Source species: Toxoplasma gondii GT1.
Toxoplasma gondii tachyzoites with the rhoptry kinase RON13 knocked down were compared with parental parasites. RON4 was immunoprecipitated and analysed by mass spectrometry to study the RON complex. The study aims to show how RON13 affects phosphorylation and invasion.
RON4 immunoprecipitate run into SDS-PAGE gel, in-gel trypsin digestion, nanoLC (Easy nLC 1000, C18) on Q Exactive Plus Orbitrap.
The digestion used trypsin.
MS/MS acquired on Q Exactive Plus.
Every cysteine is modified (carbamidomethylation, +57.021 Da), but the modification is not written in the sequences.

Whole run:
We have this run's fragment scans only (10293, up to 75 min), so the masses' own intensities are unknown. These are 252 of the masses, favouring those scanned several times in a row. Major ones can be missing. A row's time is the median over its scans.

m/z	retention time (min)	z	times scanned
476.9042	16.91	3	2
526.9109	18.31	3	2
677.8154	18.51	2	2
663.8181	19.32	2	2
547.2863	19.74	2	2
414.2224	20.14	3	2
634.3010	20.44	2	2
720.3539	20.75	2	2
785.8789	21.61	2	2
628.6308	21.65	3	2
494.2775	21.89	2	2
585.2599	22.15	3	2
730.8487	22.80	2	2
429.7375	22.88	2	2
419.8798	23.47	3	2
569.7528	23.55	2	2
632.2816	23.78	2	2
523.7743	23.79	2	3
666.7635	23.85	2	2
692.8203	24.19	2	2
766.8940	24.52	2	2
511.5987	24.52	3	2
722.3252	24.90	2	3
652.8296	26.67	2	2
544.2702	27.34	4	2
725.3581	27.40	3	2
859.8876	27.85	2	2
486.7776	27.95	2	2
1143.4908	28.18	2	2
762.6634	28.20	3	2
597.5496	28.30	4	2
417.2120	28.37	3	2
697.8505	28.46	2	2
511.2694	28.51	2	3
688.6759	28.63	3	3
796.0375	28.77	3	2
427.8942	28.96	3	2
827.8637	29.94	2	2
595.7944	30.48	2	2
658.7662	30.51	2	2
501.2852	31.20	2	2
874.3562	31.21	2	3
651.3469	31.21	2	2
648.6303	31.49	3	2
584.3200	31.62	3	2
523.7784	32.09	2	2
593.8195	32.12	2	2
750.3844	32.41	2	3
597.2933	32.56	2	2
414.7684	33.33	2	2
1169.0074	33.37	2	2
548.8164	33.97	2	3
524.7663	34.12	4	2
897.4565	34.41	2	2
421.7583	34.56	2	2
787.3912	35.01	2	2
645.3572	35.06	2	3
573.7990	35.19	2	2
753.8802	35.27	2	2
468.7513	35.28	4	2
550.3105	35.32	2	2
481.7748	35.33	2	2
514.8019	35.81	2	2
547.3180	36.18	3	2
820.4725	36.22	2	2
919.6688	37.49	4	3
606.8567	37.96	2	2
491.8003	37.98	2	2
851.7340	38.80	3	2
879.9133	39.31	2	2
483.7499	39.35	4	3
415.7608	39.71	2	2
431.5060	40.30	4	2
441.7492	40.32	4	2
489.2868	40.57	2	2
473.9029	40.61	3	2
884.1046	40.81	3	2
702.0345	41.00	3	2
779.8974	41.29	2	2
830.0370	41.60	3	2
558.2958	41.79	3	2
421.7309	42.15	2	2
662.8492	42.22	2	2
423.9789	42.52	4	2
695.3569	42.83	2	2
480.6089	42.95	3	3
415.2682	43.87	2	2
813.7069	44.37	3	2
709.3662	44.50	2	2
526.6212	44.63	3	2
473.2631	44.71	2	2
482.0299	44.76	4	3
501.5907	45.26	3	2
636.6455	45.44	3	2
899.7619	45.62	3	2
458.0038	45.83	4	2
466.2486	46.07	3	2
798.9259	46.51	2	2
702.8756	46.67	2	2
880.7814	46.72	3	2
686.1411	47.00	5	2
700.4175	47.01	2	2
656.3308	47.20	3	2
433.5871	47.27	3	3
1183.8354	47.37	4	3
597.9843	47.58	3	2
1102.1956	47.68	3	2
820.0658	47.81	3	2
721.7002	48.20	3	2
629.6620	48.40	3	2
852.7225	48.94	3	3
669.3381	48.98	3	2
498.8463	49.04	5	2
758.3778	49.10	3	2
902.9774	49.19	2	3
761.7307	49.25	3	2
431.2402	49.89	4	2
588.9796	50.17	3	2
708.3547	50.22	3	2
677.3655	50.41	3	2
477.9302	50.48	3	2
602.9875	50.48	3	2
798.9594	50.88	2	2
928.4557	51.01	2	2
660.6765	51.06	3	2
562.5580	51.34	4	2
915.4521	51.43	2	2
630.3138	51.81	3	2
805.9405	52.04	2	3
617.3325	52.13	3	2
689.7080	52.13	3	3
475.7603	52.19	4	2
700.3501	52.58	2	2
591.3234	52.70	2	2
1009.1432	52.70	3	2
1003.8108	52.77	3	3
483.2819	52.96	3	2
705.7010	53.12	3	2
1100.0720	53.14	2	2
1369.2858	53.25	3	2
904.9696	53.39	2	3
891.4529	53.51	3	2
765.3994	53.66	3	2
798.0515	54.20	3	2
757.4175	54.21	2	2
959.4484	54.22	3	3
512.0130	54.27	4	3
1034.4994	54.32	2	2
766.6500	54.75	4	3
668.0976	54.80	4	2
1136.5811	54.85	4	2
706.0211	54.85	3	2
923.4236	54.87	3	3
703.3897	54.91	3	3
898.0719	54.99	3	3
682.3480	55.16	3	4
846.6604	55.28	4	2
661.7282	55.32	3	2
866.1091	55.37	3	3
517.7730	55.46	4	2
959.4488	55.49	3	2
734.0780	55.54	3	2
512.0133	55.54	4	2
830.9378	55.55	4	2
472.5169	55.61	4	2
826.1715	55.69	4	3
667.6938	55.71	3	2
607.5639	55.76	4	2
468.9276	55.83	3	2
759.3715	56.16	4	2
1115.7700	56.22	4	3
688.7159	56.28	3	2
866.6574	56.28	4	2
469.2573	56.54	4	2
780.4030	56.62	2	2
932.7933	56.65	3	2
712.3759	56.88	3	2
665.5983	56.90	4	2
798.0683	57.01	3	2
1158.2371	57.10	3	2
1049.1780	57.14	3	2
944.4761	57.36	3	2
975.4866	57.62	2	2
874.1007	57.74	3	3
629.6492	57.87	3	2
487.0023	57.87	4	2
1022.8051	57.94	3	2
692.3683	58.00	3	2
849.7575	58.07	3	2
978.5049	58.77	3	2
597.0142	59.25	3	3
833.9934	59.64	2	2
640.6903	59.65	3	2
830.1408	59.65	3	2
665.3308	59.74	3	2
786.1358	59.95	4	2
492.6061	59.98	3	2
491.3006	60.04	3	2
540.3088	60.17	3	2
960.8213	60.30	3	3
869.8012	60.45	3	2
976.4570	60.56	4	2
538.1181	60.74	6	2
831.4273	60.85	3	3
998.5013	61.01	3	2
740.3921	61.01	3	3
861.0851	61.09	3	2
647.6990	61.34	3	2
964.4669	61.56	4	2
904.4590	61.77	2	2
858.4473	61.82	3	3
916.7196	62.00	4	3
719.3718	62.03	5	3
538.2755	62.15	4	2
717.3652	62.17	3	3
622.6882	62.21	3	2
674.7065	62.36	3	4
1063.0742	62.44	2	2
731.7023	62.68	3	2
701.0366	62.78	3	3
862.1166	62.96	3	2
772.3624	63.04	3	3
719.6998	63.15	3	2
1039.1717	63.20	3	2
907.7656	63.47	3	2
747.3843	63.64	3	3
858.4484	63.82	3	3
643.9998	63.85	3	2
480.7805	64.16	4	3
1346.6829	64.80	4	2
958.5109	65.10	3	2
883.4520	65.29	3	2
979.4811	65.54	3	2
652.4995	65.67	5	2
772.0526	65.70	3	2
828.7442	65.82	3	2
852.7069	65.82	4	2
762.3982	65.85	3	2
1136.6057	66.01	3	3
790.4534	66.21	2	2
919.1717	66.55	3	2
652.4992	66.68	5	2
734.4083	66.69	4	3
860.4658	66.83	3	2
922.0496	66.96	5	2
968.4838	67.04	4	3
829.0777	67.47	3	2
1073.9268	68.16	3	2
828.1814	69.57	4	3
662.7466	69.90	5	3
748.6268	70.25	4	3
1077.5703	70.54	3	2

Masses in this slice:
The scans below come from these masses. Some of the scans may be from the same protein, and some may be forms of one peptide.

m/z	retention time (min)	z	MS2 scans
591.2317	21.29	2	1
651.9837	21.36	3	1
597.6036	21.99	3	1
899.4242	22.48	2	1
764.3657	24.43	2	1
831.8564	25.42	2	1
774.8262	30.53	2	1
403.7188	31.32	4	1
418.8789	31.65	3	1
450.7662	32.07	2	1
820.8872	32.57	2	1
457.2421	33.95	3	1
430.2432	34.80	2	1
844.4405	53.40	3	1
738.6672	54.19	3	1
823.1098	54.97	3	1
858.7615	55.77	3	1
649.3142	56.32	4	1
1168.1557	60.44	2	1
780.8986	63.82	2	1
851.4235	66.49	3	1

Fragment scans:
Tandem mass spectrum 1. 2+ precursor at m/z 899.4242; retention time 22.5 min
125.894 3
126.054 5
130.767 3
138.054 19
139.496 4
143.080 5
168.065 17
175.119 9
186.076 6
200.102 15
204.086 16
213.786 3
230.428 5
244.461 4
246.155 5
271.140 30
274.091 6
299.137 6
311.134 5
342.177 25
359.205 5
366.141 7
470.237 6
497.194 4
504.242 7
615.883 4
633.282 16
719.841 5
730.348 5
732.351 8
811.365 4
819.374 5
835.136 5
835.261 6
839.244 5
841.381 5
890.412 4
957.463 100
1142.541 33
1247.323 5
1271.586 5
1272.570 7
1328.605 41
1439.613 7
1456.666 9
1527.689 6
Possible identities: {"AAQAQGEGQPQVEEEAR": 0.99}
Source protein: HEAT repeat-containing protein (TGGT1_229180, S7V226)
Peak annotations: b2 at 143.080, y1 at 175.119, int AQ at 200.102, y2 at 246.155, b3 at 271.140, b4 at 342.177, b5 at 470.237, y4 at 504.242, y5 at 633.282, y6 at 732.351, y15-H2O++ at 819.374, b9 at 841.381, prec-H2O++ at 890.412, y8 at 957.463, y10 at 1142.541, y11 at 1271.586, y12 at 1328.605, y13 at 1456.666, y14 at 1527.689

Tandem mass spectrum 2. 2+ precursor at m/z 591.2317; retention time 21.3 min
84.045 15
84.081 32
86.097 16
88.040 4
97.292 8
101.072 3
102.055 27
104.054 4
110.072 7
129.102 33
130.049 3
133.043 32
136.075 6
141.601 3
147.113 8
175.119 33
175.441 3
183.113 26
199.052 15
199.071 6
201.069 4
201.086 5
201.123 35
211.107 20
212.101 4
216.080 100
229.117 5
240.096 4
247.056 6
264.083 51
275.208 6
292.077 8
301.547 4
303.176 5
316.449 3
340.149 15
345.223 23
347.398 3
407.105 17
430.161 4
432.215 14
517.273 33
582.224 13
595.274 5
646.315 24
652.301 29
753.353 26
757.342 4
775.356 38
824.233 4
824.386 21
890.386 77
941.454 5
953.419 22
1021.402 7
Possible identities: {"CMDEEGDAVR": 0.99}
Source protein: HEAT repeat-containing protein (TGGT1_229180, S7V226)
Peak annotations: imm E-H2O at 84.045, imm D at 88.040, imm E at 102.055, imm M at 104.054, a1 at 133.043, y1 at 175.119, a2 at 264.083, b2 at 292.077, y3 at 345.223, b3 at 407.105, y5 at 517.273, prec-H2O++ at 582.224, y6 at 646.315, y7-H2O at 757.342, y7 at 775.356, y8 at 890.386

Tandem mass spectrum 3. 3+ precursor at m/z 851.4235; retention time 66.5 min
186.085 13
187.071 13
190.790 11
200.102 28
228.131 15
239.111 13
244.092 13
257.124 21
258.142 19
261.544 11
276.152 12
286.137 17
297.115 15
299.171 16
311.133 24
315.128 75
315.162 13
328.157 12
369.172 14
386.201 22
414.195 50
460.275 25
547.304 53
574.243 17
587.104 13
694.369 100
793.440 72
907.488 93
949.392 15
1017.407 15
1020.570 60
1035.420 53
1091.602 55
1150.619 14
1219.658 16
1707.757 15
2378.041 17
Possible identities: {"AGGEVFTDEEVAQQALNVFSALEK": 0.99}
Source protein: HEAT repeat-containing protein (TGGT1_229180, S7V226)
Peak annotations: b3 at 186.085, int GE at 187.071, int AQ at 200.102, int LN at 228.131, int GGE at 244.092, int QQ at 257.124, y2-H2O at 258.142, y2 at 276.152, int GEV at 286.137, b4-H2O at 297.115, int VAQ at 299.171, b4 at 315.128, int AQQ at 328.157, a5 at 386.201, b5 at 414.195, y4 at 460.275, y5 at 547.304, y6 at 694.369, y7 at 793.440, y8 at 907.488, b10-H2O at 1017.407, y9 at 1020.570, b10 at 1035.420, y10 at 1091.602, y11 at 1219.658

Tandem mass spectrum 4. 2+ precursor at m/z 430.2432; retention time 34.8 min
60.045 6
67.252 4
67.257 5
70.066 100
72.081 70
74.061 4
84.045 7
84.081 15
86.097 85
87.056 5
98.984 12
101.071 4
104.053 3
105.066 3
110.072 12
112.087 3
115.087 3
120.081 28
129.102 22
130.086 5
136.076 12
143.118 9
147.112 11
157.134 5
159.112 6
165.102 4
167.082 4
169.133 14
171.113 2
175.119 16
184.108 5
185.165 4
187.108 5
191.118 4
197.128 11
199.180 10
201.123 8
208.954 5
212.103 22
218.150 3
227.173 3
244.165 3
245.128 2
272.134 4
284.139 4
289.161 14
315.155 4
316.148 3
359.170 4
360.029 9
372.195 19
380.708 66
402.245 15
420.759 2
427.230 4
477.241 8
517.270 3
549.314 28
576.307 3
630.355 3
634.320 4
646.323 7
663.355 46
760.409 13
Possible identities: {"VPNFLNR": 0.99}
Source protein: HEAT repeat-containing protein (TGGT1_229180, S7V226)
Peak annotations: imm P at 70.066, imm V at 72.081, imm L/I at 86.097, imm N at 87.056, imm R-NH3 at 112.087, imm F at 120.081, a2 at 169.133, y1 at 175.119, int PN-CO at 184.108, b2 at 197.128, int PN at 212.103, y2-NH3 at 272.134, y2 at 289.161, int PNF at 359.170, y6-NH3++ at 372.195, y6++ at 380.708, y3 at 402.245, y4 at 549.314, y5-NH3 at 646.323, y5 at 663.355, y6 at 760.409

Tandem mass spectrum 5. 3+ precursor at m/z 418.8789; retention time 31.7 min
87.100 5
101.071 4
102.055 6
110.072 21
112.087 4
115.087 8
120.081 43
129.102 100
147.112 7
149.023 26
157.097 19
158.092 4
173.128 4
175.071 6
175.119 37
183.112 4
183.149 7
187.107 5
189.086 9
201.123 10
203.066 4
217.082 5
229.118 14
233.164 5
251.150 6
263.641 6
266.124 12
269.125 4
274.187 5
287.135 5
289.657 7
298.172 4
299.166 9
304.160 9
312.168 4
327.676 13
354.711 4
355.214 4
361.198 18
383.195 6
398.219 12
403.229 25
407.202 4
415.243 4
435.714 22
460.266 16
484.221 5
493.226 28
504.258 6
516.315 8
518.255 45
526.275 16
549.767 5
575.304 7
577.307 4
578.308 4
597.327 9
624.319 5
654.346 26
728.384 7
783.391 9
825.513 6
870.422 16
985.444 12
Possible identities: {"GVIDSEGHVWR": 0.99}
Source protein: HEAT repeat-containing protein (TGGT1_229180, S7V226)
Peak annotations: imm E at 102.055, imm H at 110.072, imm R-NH3 at 112.087, a2 at 129.102, b2 at 157.097, y1-NH3 at 158.092, int DS-CO at 175.071, y1 at 175.119, int SE-CO at 189.086, int ID-CO at 201.123, int DS at 203.066, int SE at 217.082, int ID at 229.118, y4++ at 299.166, y5++ at 327.676, y2 at 361.198, y6-H2O++ at 383.195, y7++ at 435.714, y3 at 460.266, y8-H2O++ at 484.221, y8++ at 493.226, y9++ at 549.767, y4 at 597.327, y5 at 654.346, y6 at 783.391, y7 at 870.422, y8 at 985.444

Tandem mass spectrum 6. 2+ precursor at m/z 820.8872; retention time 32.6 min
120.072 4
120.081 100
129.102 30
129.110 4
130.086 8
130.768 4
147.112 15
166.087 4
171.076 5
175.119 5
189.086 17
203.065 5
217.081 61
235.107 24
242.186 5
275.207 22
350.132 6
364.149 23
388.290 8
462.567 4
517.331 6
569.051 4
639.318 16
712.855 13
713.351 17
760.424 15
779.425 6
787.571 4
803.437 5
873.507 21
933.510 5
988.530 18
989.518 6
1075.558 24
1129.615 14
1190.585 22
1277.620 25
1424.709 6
Possible identities: {"TDFSDSDLNEEIKK": 0.99}
Source protein: HEAT repeat-containing protein (TGGT1_229180, S7V226)
Peak annotations: imm F at 120.081, y1-H2O at 129.102, y1-NH3 at 130.086, y1 at 147.112, a2 at 189.086, int SD at 203.065, b2 at 217.081, int FS at 235.107, int IK at 242.186, y2 at 275.207, int DFS at 350.132, b3 at 364.149, y3 at 388.290, y4 at 517.331, y11++ at 639.318, y12++ at 712.855, y12++ isotope at 713.351, y6 at 760.424, y7 at 873.507, y8 at 988.530, y9 at 1075.558, y10 at 1190.585, y11 at 1277.620, y12 at 1424.709

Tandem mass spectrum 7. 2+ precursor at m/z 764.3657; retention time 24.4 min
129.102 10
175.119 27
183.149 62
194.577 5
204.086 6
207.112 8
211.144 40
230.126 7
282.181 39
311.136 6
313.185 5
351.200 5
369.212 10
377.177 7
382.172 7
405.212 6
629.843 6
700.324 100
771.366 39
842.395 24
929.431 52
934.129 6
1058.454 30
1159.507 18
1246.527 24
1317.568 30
Possible identities: {"PLASTESAAPPESDR": 0.99}
Source protein: 5'-nucleotidase, C-terminal domain-containing protein (TGGT1_216810, S7ULY6)
Peak annotations: y1 at 175.119, a2 at 183.149, b2 at 211.144, b3 at 282.181, b4-H2O at 351.200, b4 at 369.212, y3 at 377.177, y6 at 700.324, y7 at 771.366, y8 at 842.395, y9 at 929.431, y11 at 1159.507, y13 at 1317.568

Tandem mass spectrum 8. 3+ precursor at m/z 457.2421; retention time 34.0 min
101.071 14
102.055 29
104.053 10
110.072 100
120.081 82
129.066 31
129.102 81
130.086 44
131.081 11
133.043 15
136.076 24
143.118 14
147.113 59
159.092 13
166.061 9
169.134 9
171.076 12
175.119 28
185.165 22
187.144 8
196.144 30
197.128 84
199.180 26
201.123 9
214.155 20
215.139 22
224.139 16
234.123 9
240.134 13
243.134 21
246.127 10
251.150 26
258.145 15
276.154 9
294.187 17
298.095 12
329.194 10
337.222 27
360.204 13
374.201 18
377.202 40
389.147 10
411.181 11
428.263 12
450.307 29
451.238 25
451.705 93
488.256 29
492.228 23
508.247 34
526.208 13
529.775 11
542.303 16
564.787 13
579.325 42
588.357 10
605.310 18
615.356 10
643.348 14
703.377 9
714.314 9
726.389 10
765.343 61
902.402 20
Possible identities: {"QILLHCLDTEK": 0.99}
Source protein: HEAT repeat-containing protein (TGGT1_229180, S7V226)
Peak annotations: a1 at 101.071, imm E at 102.055, imm H at 110.072, y1-H2O at 129.102, y1-NH3 at 130.086, imm C(cam) at 133.043, y1 at 147.113, a2 at 214.155, b2-H2O at 224.139, int LH at 251.150, y2-H2O at 258.145, y2 at 276.154, b5-H2O++ at 294.187, int HC at 298.095, b3-H2O at 337.222, b6-H2O++ at 374.201, y3 at 377.202, int CLD at 389.147, int LHC at 411.181, b4-H2O at 450.307, prec-H2O+++ at 451.238, y7++ at 451.705, b8-H2O++ at 488.256, y4 at 492.228, y8++ at 508.247, int HCLD at 526.208, y9++ at 564.787, y5 at 605.310, y6 at 765.343, y7 at 902.402

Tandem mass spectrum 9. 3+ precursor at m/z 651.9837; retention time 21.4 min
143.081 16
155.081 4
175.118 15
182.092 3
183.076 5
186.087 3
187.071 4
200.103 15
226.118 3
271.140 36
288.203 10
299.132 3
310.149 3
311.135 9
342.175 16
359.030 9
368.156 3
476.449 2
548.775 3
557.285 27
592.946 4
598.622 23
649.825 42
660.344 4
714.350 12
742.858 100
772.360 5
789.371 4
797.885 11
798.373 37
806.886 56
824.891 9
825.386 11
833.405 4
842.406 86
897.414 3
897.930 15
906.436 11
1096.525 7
Compared with scan 1, the neutral mass is about 156.10 Da heavier. The peaks in common include scan 1's b2, b3, b4 and y1. Shifted by that mass: that scan's y4 to 660.344 (y5 here).
Possible identities: {"AAQAQGEGQPQVEEEARR": 0.99}
Source protein: HEAT repeat-containing protein (TGGT1_229180, S7V226)
Peak annotations: b2 at 143.081, y1 at 175.118, int QG at 186.087, int GE at 187.071, int AQ at 200.103, int QP at 226.118, b3 at 271.140, b4 at 342.175, y9-NH3++ at 548.775, y9++ at 557.285, y11++ at 649.825, y5 at 660.344, y12++ at 714.350, y13++ at 742.858, y6-NH3 at 772.360, y14-H2O++ at 797.885, y14-NH3++ at 798.373, y14++ at 806.886, y15-H2O++ at 833.405, y15++ at 842.406, y16-NH3++ at 897.930, y16++ at 906.436, y9-NH3 at 1096.525

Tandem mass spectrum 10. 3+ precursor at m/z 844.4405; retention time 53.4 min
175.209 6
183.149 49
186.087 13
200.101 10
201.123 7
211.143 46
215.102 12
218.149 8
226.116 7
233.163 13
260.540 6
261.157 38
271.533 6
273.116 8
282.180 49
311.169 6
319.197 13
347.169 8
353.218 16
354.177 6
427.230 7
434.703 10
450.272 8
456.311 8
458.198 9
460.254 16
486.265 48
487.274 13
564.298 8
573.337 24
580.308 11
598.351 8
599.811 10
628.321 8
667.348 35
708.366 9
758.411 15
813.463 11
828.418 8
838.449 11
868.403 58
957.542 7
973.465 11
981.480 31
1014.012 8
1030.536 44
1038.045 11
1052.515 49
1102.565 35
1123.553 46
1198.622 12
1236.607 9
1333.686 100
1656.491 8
Possible identities: {"LFAQINASGQPAPLAALCQNFTAK": 0.99}
Source protein: HEAT repeat-containing protein (TGGT1_229180, S7V226)
Peak annotations: int PL-CO at 183.149, int NA at 186.087, int AQ at 200.101, y2-NH3 at 201.123, int PL at 211.143, y2 at 218.149, int QP at 226.116, a2 at 233.163, b2 at 261.157, int APL at 282.180, y3 at 319.197, int FAQ at 347.169, int APLA at 353.218, int GQPA at 354.177, int AQIN at 427.230, y7++ at 434.703, int PAPLA at 450.272, b4 at 460.254, b5 at 573.337, y5 at 580.308, y12++ at 667.348, y6 at 708.366, b7 at 758.411, b8-NH3 at 828.418, y7 at 868.403, y8 at 981.480, b10 at 1030.536, y9 at 1052.515, y10 at 1123.553, b12 at 1198.622, y12 at 1333.686

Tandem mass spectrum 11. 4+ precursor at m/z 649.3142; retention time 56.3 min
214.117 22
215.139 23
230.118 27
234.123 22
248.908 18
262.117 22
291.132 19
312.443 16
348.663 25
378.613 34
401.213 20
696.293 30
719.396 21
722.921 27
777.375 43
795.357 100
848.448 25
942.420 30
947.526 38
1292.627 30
Possible identities: {"VQGHACAAFVNFSEEVEKAEMLK": 0.90}
Source protein: HEAT repeat-containing protein (TGGT1_229180, S7V226)
Peak annotations: int VN at 214.117, int NF-CO at 234.123, int NF at 262.117, y6 at 719.396, y13++ at 777.375, b8 at 795.357, y7 at 848.448, b9 at 942.420, y8 at 947.526, y11 at 1292.627

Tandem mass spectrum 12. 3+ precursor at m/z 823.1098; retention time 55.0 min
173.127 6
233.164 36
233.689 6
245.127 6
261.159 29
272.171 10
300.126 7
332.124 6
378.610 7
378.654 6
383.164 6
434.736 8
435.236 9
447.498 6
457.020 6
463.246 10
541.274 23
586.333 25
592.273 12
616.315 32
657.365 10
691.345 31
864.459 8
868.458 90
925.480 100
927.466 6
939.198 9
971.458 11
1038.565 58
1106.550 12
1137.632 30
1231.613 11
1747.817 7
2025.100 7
Possible identities: {"FLMEAVLQNNAVVLGPNASNLPR": 0.99}
Source protein: HEAT repeat-containing protein (TGGT1_229180, S7V226)
Peak annotations: a2 at 233.164, b2 at 261.159, y2 at 272.171, int MEA at 332.124, y8++ at 434.736, y9++ at 463.246, y5 at 586.333, b5 at 592.273, y6 at 657.365, b6 at 691.345, y8 at 868.458, y9 at 925.480, y10 at 1038.565, y11 at 1137.632, b11 at 1231.613

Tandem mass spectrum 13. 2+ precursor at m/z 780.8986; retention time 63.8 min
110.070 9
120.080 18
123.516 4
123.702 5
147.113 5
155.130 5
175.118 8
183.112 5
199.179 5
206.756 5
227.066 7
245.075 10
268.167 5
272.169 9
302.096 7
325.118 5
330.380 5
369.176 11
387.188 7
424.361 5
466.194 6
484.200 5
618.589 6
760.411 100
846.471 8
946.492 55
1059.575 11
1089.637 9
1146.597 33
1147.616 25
Possible identities: {"EDGLSLWPLFMPR": 0.99}
Source protein: HEAT repeat-containing protein (TGGT1_229180, S7V226)
Peak annotations: imm F at 120.080, y1 at 175.118, b2-H2O at 227.066, b2 at 245.075, y2 at 272.169, b3 at 302.096, b5-H2O at 484.200, y6 at 760.411, y7 at 946.492, y8 at 1059.575, y9 at 1146.597

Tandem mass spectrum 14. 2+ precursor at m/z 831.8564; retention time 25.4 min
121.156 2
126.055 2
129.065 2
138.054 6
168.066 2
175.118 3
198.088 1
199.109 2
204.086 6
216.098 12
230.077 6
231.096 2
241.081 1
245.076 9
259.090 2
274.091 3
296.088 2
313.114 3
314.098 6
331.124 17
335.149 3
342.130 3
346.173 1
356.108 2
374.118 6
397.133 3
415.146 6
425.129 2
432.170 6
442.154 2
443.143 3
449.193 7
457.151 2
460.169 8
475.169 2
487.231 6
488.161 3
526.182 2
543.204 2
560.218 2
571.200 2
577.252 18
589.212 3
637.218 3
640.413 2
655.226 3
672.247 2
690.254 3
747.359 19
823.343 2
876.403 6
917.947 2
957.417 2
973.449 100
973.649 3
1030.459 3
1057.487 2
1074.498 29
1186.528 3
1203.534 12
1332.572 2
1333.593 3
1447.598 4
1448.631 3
Possible identities: {"TNDEETPEGLQNCR": 0.99}
Source protein: HEAT repeat-containing protein (TGGT1_229180, S7V226)
Peak annotations: y1 at 175.118, b2-H2O at 198.088, int TP at 199.109, b2 at 216.098, int ND at 230.077, int ET at 231.096, int EE-H2O at 241.081, int DE at 245.076, int EE at 259.090, b3-H2O at 313.114, b3-NH3 at 314.098, b3 at 331.124, y2 at 335.149, int DEE-H2O at 356.108, int DEE at 374.118, y3-NH3 at 432.170, b4-H2O at 442.154, b4-NH3 at 443.143, y3 at 449.193, b4 at 460.169, int DEET at 475.169, y8++ at 487.231, int NDEE at 488.161, y4-NH3 at 560.218, b5-H2O at 571.200, y4 at 577.252, b5 at 589.212, b6-H2O at 672.247, b6 at 690.254, y6 at 747.359, prec-NH3++ at 823.343, y7 at 876.403, y8 at 973.449, y9-NH3 at 1057.487, y9 at 1074.498, y10-NH3 at 1186.528, y10 at 1203.534, y11 at 1332.572, y12 at 1447.598

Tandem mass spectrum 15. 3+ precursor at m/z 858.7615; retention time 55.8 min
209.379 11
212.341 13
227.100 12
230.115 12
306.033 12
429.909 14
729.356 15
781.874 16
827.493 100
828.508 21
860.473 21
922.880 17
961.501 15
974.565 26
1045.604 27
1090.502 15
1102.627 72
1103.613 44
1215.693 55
Possible identities: {"YQTTYGNSQGCVLGAFPVLLETR": 0.60}
Source protein: 5'-nucleotidase, C-terminal domain-containing protein (TGGT1_216810, S7ULY6), if the peptide is right
Peak annotations: int QT at 230.115, y7 at 827.493, y8 at 974.565, y9 at 1045.604, y10 at 1102.627, y11 at 1215.693

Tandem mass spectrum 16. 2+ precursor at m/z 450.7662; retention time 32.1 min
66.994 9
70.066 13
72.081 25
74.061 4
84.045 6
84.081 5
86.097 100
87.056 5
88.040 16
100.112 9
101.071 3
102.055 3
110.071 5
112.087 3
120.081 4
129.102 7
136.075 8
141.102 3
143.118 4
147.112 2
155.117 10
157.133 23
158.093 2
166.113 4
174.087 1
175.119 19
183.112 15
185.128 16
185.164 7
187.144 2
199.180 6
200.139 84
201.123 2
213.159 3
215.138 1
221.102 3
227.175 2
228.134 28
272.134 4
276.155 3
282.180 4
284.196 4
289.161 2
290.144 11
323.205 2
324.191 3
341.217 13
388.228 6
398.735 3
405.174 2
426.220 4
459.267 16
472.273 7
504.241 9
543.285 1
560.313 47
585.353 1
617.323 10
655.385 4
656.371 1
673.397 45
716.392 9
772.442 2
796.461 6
Possible identities: {"NLLTAVNR": 0.99}
Source protein: HEAT repeat-containing protein (TGGT1_229180, S7V226)
Peak annotations: imm V at 72.081, imm T at 74.061, imm L/I at 86.097, a1 at 87.056, imm R-NH3 at 112.087, y1-NH3 at 158.093, y1 at 175.119, int LT-CO at 187.144, int LL-CO at 199.180, a2 at 200.139, int LT at 215.138, int LL at 227.175, b2 at 228.134, y2-NH3 at 272.134, y2 at 289.161, b3-H2O at 323.205, b3-NH3 at 324.191, b3 at 341.217, y3 at 388.228, y4 at 459.267, y5-NH3 at 543.285, y5 at 560.313, y6-H2O at 655.385, y6-NH3 at 656.371, y6 at 673.397

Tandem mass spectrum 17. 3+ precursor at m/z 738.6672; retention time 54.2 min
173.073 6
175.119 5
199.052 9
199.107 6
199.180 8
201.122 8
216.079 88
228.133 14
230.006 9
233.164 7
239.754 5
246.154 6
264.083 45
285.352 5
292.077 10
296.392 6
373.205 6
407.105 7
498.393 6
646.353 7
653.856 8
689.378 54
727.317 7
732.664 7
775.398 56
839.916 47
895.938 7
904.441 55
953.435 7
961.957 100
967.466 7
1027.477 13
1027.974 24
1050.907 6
Relative to scan 2, this peptide measures about 1032.53 Da heavier. Shared peaks include scan 2's b2, b3 and y1.
Possible identities: {"CMDEEGDAVREYLTEALGR": 0.99}
Source protein: HEAT repeat-containing protein (TGGT1_229180, S7V226)
Peak annotations: y1 at 175.119, a2 at 264.083, b2 at 292.077, b3 at 407.105, y6 at 646.353, y11++ at 653.856, y12++ at 689.378, prec-H2O+++ at 732.664, y14++ at 775.398, y15++ at 839.916, y16-NH3++ at 895.938, y16++ at 904.441, y17-NH3++ at 953.435, y17++ at 961.957, y18++ at 1027.477, y18++ isotope at 1027.974

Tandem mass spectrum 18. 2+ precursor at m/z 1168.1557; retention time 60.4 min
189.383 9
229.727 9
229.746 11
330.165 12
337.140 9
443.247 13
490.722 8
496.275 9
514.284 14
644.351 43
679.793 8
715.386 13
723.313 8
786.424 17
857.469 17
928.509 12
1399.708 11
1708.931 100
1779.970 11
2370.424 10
Possible identities: {"ILSEIAPVLTEQLAAAAPLVCR": 0.90}
Source protein: HEAT repeat-containing protein (TGGT1_229180, S7V226)
Peak annotations: int LSE at 330.165, b4 at 443.247, y5 at 644.351, y6 at 715.386, y7 at 786.424, y8 at 857.469, y16 at 1708.931, y17 at 1779.970

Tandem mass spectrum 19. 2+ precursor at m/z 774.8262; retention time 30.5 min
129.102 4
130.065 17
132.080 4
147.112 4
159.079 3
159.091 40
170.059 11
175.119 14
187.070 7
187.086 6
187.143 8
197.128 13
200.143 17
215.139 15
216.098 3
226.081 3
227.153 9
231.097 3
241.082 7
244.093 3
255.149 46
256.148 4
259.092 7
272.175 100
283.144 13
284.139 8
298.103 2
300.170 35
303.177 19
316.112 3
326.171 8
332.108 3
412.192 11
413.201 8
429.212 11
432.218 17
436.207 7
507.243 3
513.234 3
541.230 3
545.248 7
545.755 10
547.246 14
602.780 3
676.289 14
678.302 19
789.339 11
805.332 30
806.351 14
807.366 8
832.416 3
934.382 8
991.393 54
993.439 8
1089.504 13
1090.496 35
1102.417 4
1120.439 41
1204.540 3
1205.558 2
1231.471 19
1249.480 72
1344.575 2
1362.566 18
Possible identities: {"WLEEGEEEDEQR": 0.99}
Source protein: HEAT repeat-containing protein (TGGT1_229180, S7V226)
Peak annotations: imm W at 159.091, y1 at 175.119, int EG at 187.070, int EE-CO at 231.097, int EE-H2O at 241.082, int EE at 259.092, a2 at 272.175, int EEG-H2O at 298.103, b2 at 300.170, y2 at 303.177, int EEG at 316.112, b3 at 429.212, y3 at 432.218, y4 at 547.246, y5 at 676.289, y6 at 805.332, y7 at 934.382, y8 at 991.393, y9-H2O at 1102.417, y9 at 1120.439, y10-H2O at 1231.471, y10 at 1249.480, y11 at 1362.566

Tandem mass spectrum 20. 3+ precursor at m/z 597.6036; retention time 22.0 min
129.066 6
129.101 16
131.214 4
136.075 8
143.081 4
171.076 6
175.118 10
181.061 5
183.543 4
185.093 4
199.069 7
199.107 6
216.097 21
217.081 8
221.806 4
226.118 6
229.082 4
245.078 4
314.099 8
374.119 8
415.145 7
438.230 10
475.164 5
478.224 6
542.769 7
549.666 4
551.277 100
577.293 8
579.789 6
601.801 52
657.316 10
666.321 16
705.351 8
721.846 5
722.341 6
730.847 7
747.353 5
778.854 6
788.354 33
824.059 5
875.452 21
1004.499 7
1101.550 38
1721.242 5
Compared with scan 14, this peptide measures about 128.09 Da heavier. Recurring here: scan 14's b2. Moved by the same mass: scan 14's y3 to 577.293 (y4 here), y4 to 705.351 (y5 here), y6 to 875.452 (y7 here), y7 to 1004.499 (y8 here), y8 to 1101.550 (y9 here).
Possible identities: {"TNDEETPEGLQNCRK": 0.99}
Source protein: HEAT repeat-containing protein (TGGT1_229180, S7V226)
Peak annotations: y1-H2O at 129.101, b2-NH3 at 199.069, int TP at 199.107, b2 at 216.097, int DE-CO at 217.081, int DE at 245.078, b3-NH3 at 314.099, int DEE at 374.119, y7++ at 438.230, int DEET at 475.164, y9-NH3++ at 542.769, y9++ at 551.277, y4 at 577.293, y10++ at 601.801, y11-H2O++ at 657.316, y11++ at 666.321, y5 at 705.351, y12-H2O++ at 721.846, y12-NH3++ at 722.341, y12++ at 730.847, y13++ at 788.354, y7 at 875.452, y8 at 1004.499, y9 at 1101.550

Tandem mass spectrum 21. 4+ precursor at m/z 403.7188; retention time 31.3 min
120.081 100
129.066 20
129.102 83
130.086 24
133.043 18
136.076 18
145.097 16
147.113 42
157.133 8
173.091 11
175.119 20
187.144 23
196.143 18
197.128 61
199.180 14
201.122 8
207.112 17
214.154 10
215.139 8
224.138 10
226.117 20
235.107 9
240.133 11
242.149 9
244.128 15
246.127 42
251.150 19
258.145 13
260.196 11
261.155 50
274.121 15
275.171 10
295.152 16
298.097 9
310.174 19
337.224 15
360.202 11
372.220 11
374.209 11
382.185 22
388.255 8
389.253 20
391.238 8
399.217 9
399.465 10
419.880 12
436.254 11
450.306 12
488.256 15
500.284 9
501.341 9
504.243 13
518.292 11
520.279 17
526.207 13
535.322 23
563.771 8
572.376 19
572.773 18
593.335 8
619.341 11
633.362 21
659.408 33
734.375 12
Relative to scan 8, the neutral mass is about 242.14 Da heavier. The peaks in common include that scan's y1. Moved by the same mass, divided by the ion's charge: that scan's y2 to 518.292 (y4 here), y3 to 619.341 (y5 here), y7++ to 572.773 (y9++ here).
Possible identities: {"QILLHCLDTEKNK": 0.99}
Source protein: HEAT repeat-containing protein (TGGT1_229180, S7V226)
Peak annotations: y1-H2O at 129.102, y1-NH3 at 130.086, imm C(cam) at 133.043, y1 at 147.113, a2 at 214.154, b2-H2O at 224.138, b2 at 242.149, y2-NH3 at 244.128, y2 at 261.155, y5++ at 310.174, b3-H2O at 337.224, y3-NH3 at 372.220, y9+++ at 382.185, y3 at 389.253, prec-H2O++++ at 399.217, prec-NH3++++ at 399.465, y10+++ at 419.880, b4-H2O at 450.306, b8-H2O++ at 488.256, y4-H2O at 500.284, y8++ at 504.243, y4 at 518.292, int HCLD at 526.207, y9-H2O++ at 563.771, y9++ at 572.773, y5 at 619.341

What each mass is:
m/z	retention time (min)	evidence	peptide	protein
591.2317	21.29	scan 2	CMDEEGDAVR	HEAT repeat-containing protein (S7V226)
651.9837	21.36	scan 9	AAQAQGEGQPQVEEEARR	HEAT repeat-containing protein (S7V226)
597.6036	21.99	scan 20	TNDEETPEGLQNCRK	HEAT repeat-containing protein (S7V226)
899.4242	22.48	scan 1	AAQAQGEGQPQVEEEAR	HEAT repeat-containing protein (S7V226)
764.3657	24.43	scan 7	PLASTESAAPPESDR	5'-nucleotidase, C-terminal domain-containing protein (S7ULY6)
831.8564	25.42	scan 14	TNDEETPEGLQNCR	HEAT repeat-containing protein (S7V226)
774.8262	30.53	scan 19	WLEEGEEEDEQR	HEAT repeat-containing protein (S7V226)
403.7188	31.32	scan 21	QILLHCLDTEKNK	HEAT repeat-containing protein (S7V226)
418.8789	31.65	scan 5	GVIDSEGHVWR	HEAT repeat-containing protein (S7V226)
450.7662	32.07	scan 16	NLLTAVNR	HEAT repeat-containing protein (S7V226)
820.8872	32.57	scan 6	TDFSDSDLNEEIKK	HEAT repeat-containing protein (S7V226)
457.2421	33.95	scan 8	QILLHCLDTEK	HEAT repeat-containing protein (S7V226)
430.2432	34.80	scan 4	VPNFLNR	HEAT repeat-containing protein (S7V226)
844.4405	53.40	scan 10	LFAQINASGQPAPLAALCQNFTAK	HEAT repeat-containing protein (S7V226)
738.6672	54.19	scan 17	CMDEEGDAVREYLTEALGR	HEAT repeat-containing protein (S7V226)
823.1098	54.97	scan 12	FLMEAVLQNNAVVLGPNASNLPR	HEAT repeat-containing protein (S7V226)
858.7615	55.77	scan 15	YQTTYGNSQGCVLGAFPVLLETR (uncertain)	5'-nucleotidase, C-terminal domain-containing protein (S7ULY6), if the peptide is right
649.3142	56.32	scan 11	VQGHACAAFVNFSEEVEKAEMLK	HEAT repeat-containing protein (S7V226)
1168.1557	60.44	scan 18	ILSEIAPVLTEQLAAAAPLVCR	HEAT repeat-containing protein (S7V226)
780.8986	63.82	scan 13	EDGLSLWPLFMPR	HEAT repeat-containing protein (S7V226)
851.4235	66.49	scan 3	AGGEVFTDEEVAQQALNVFSALEK	HEAT repeat-containing protein (S7V226)

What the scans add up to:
- Scans 1, 2, 3, 4, 5, 6, 8, 9, 10, 11, 12, 13, 14, 16, 17, 18, 19, 20 and 21: 19 peptides of HEAT repeat-containing protein (TGGT1_229180, S7V226). These scans cover residues 69-79, 91-103, 151-172, 338-352, 372-378, 398-409, 545-567, 691-709, 851-868, 916-939, 1037-1049, 1089-1096, 1158-1180 and 1191-1228 of its 1238 residues.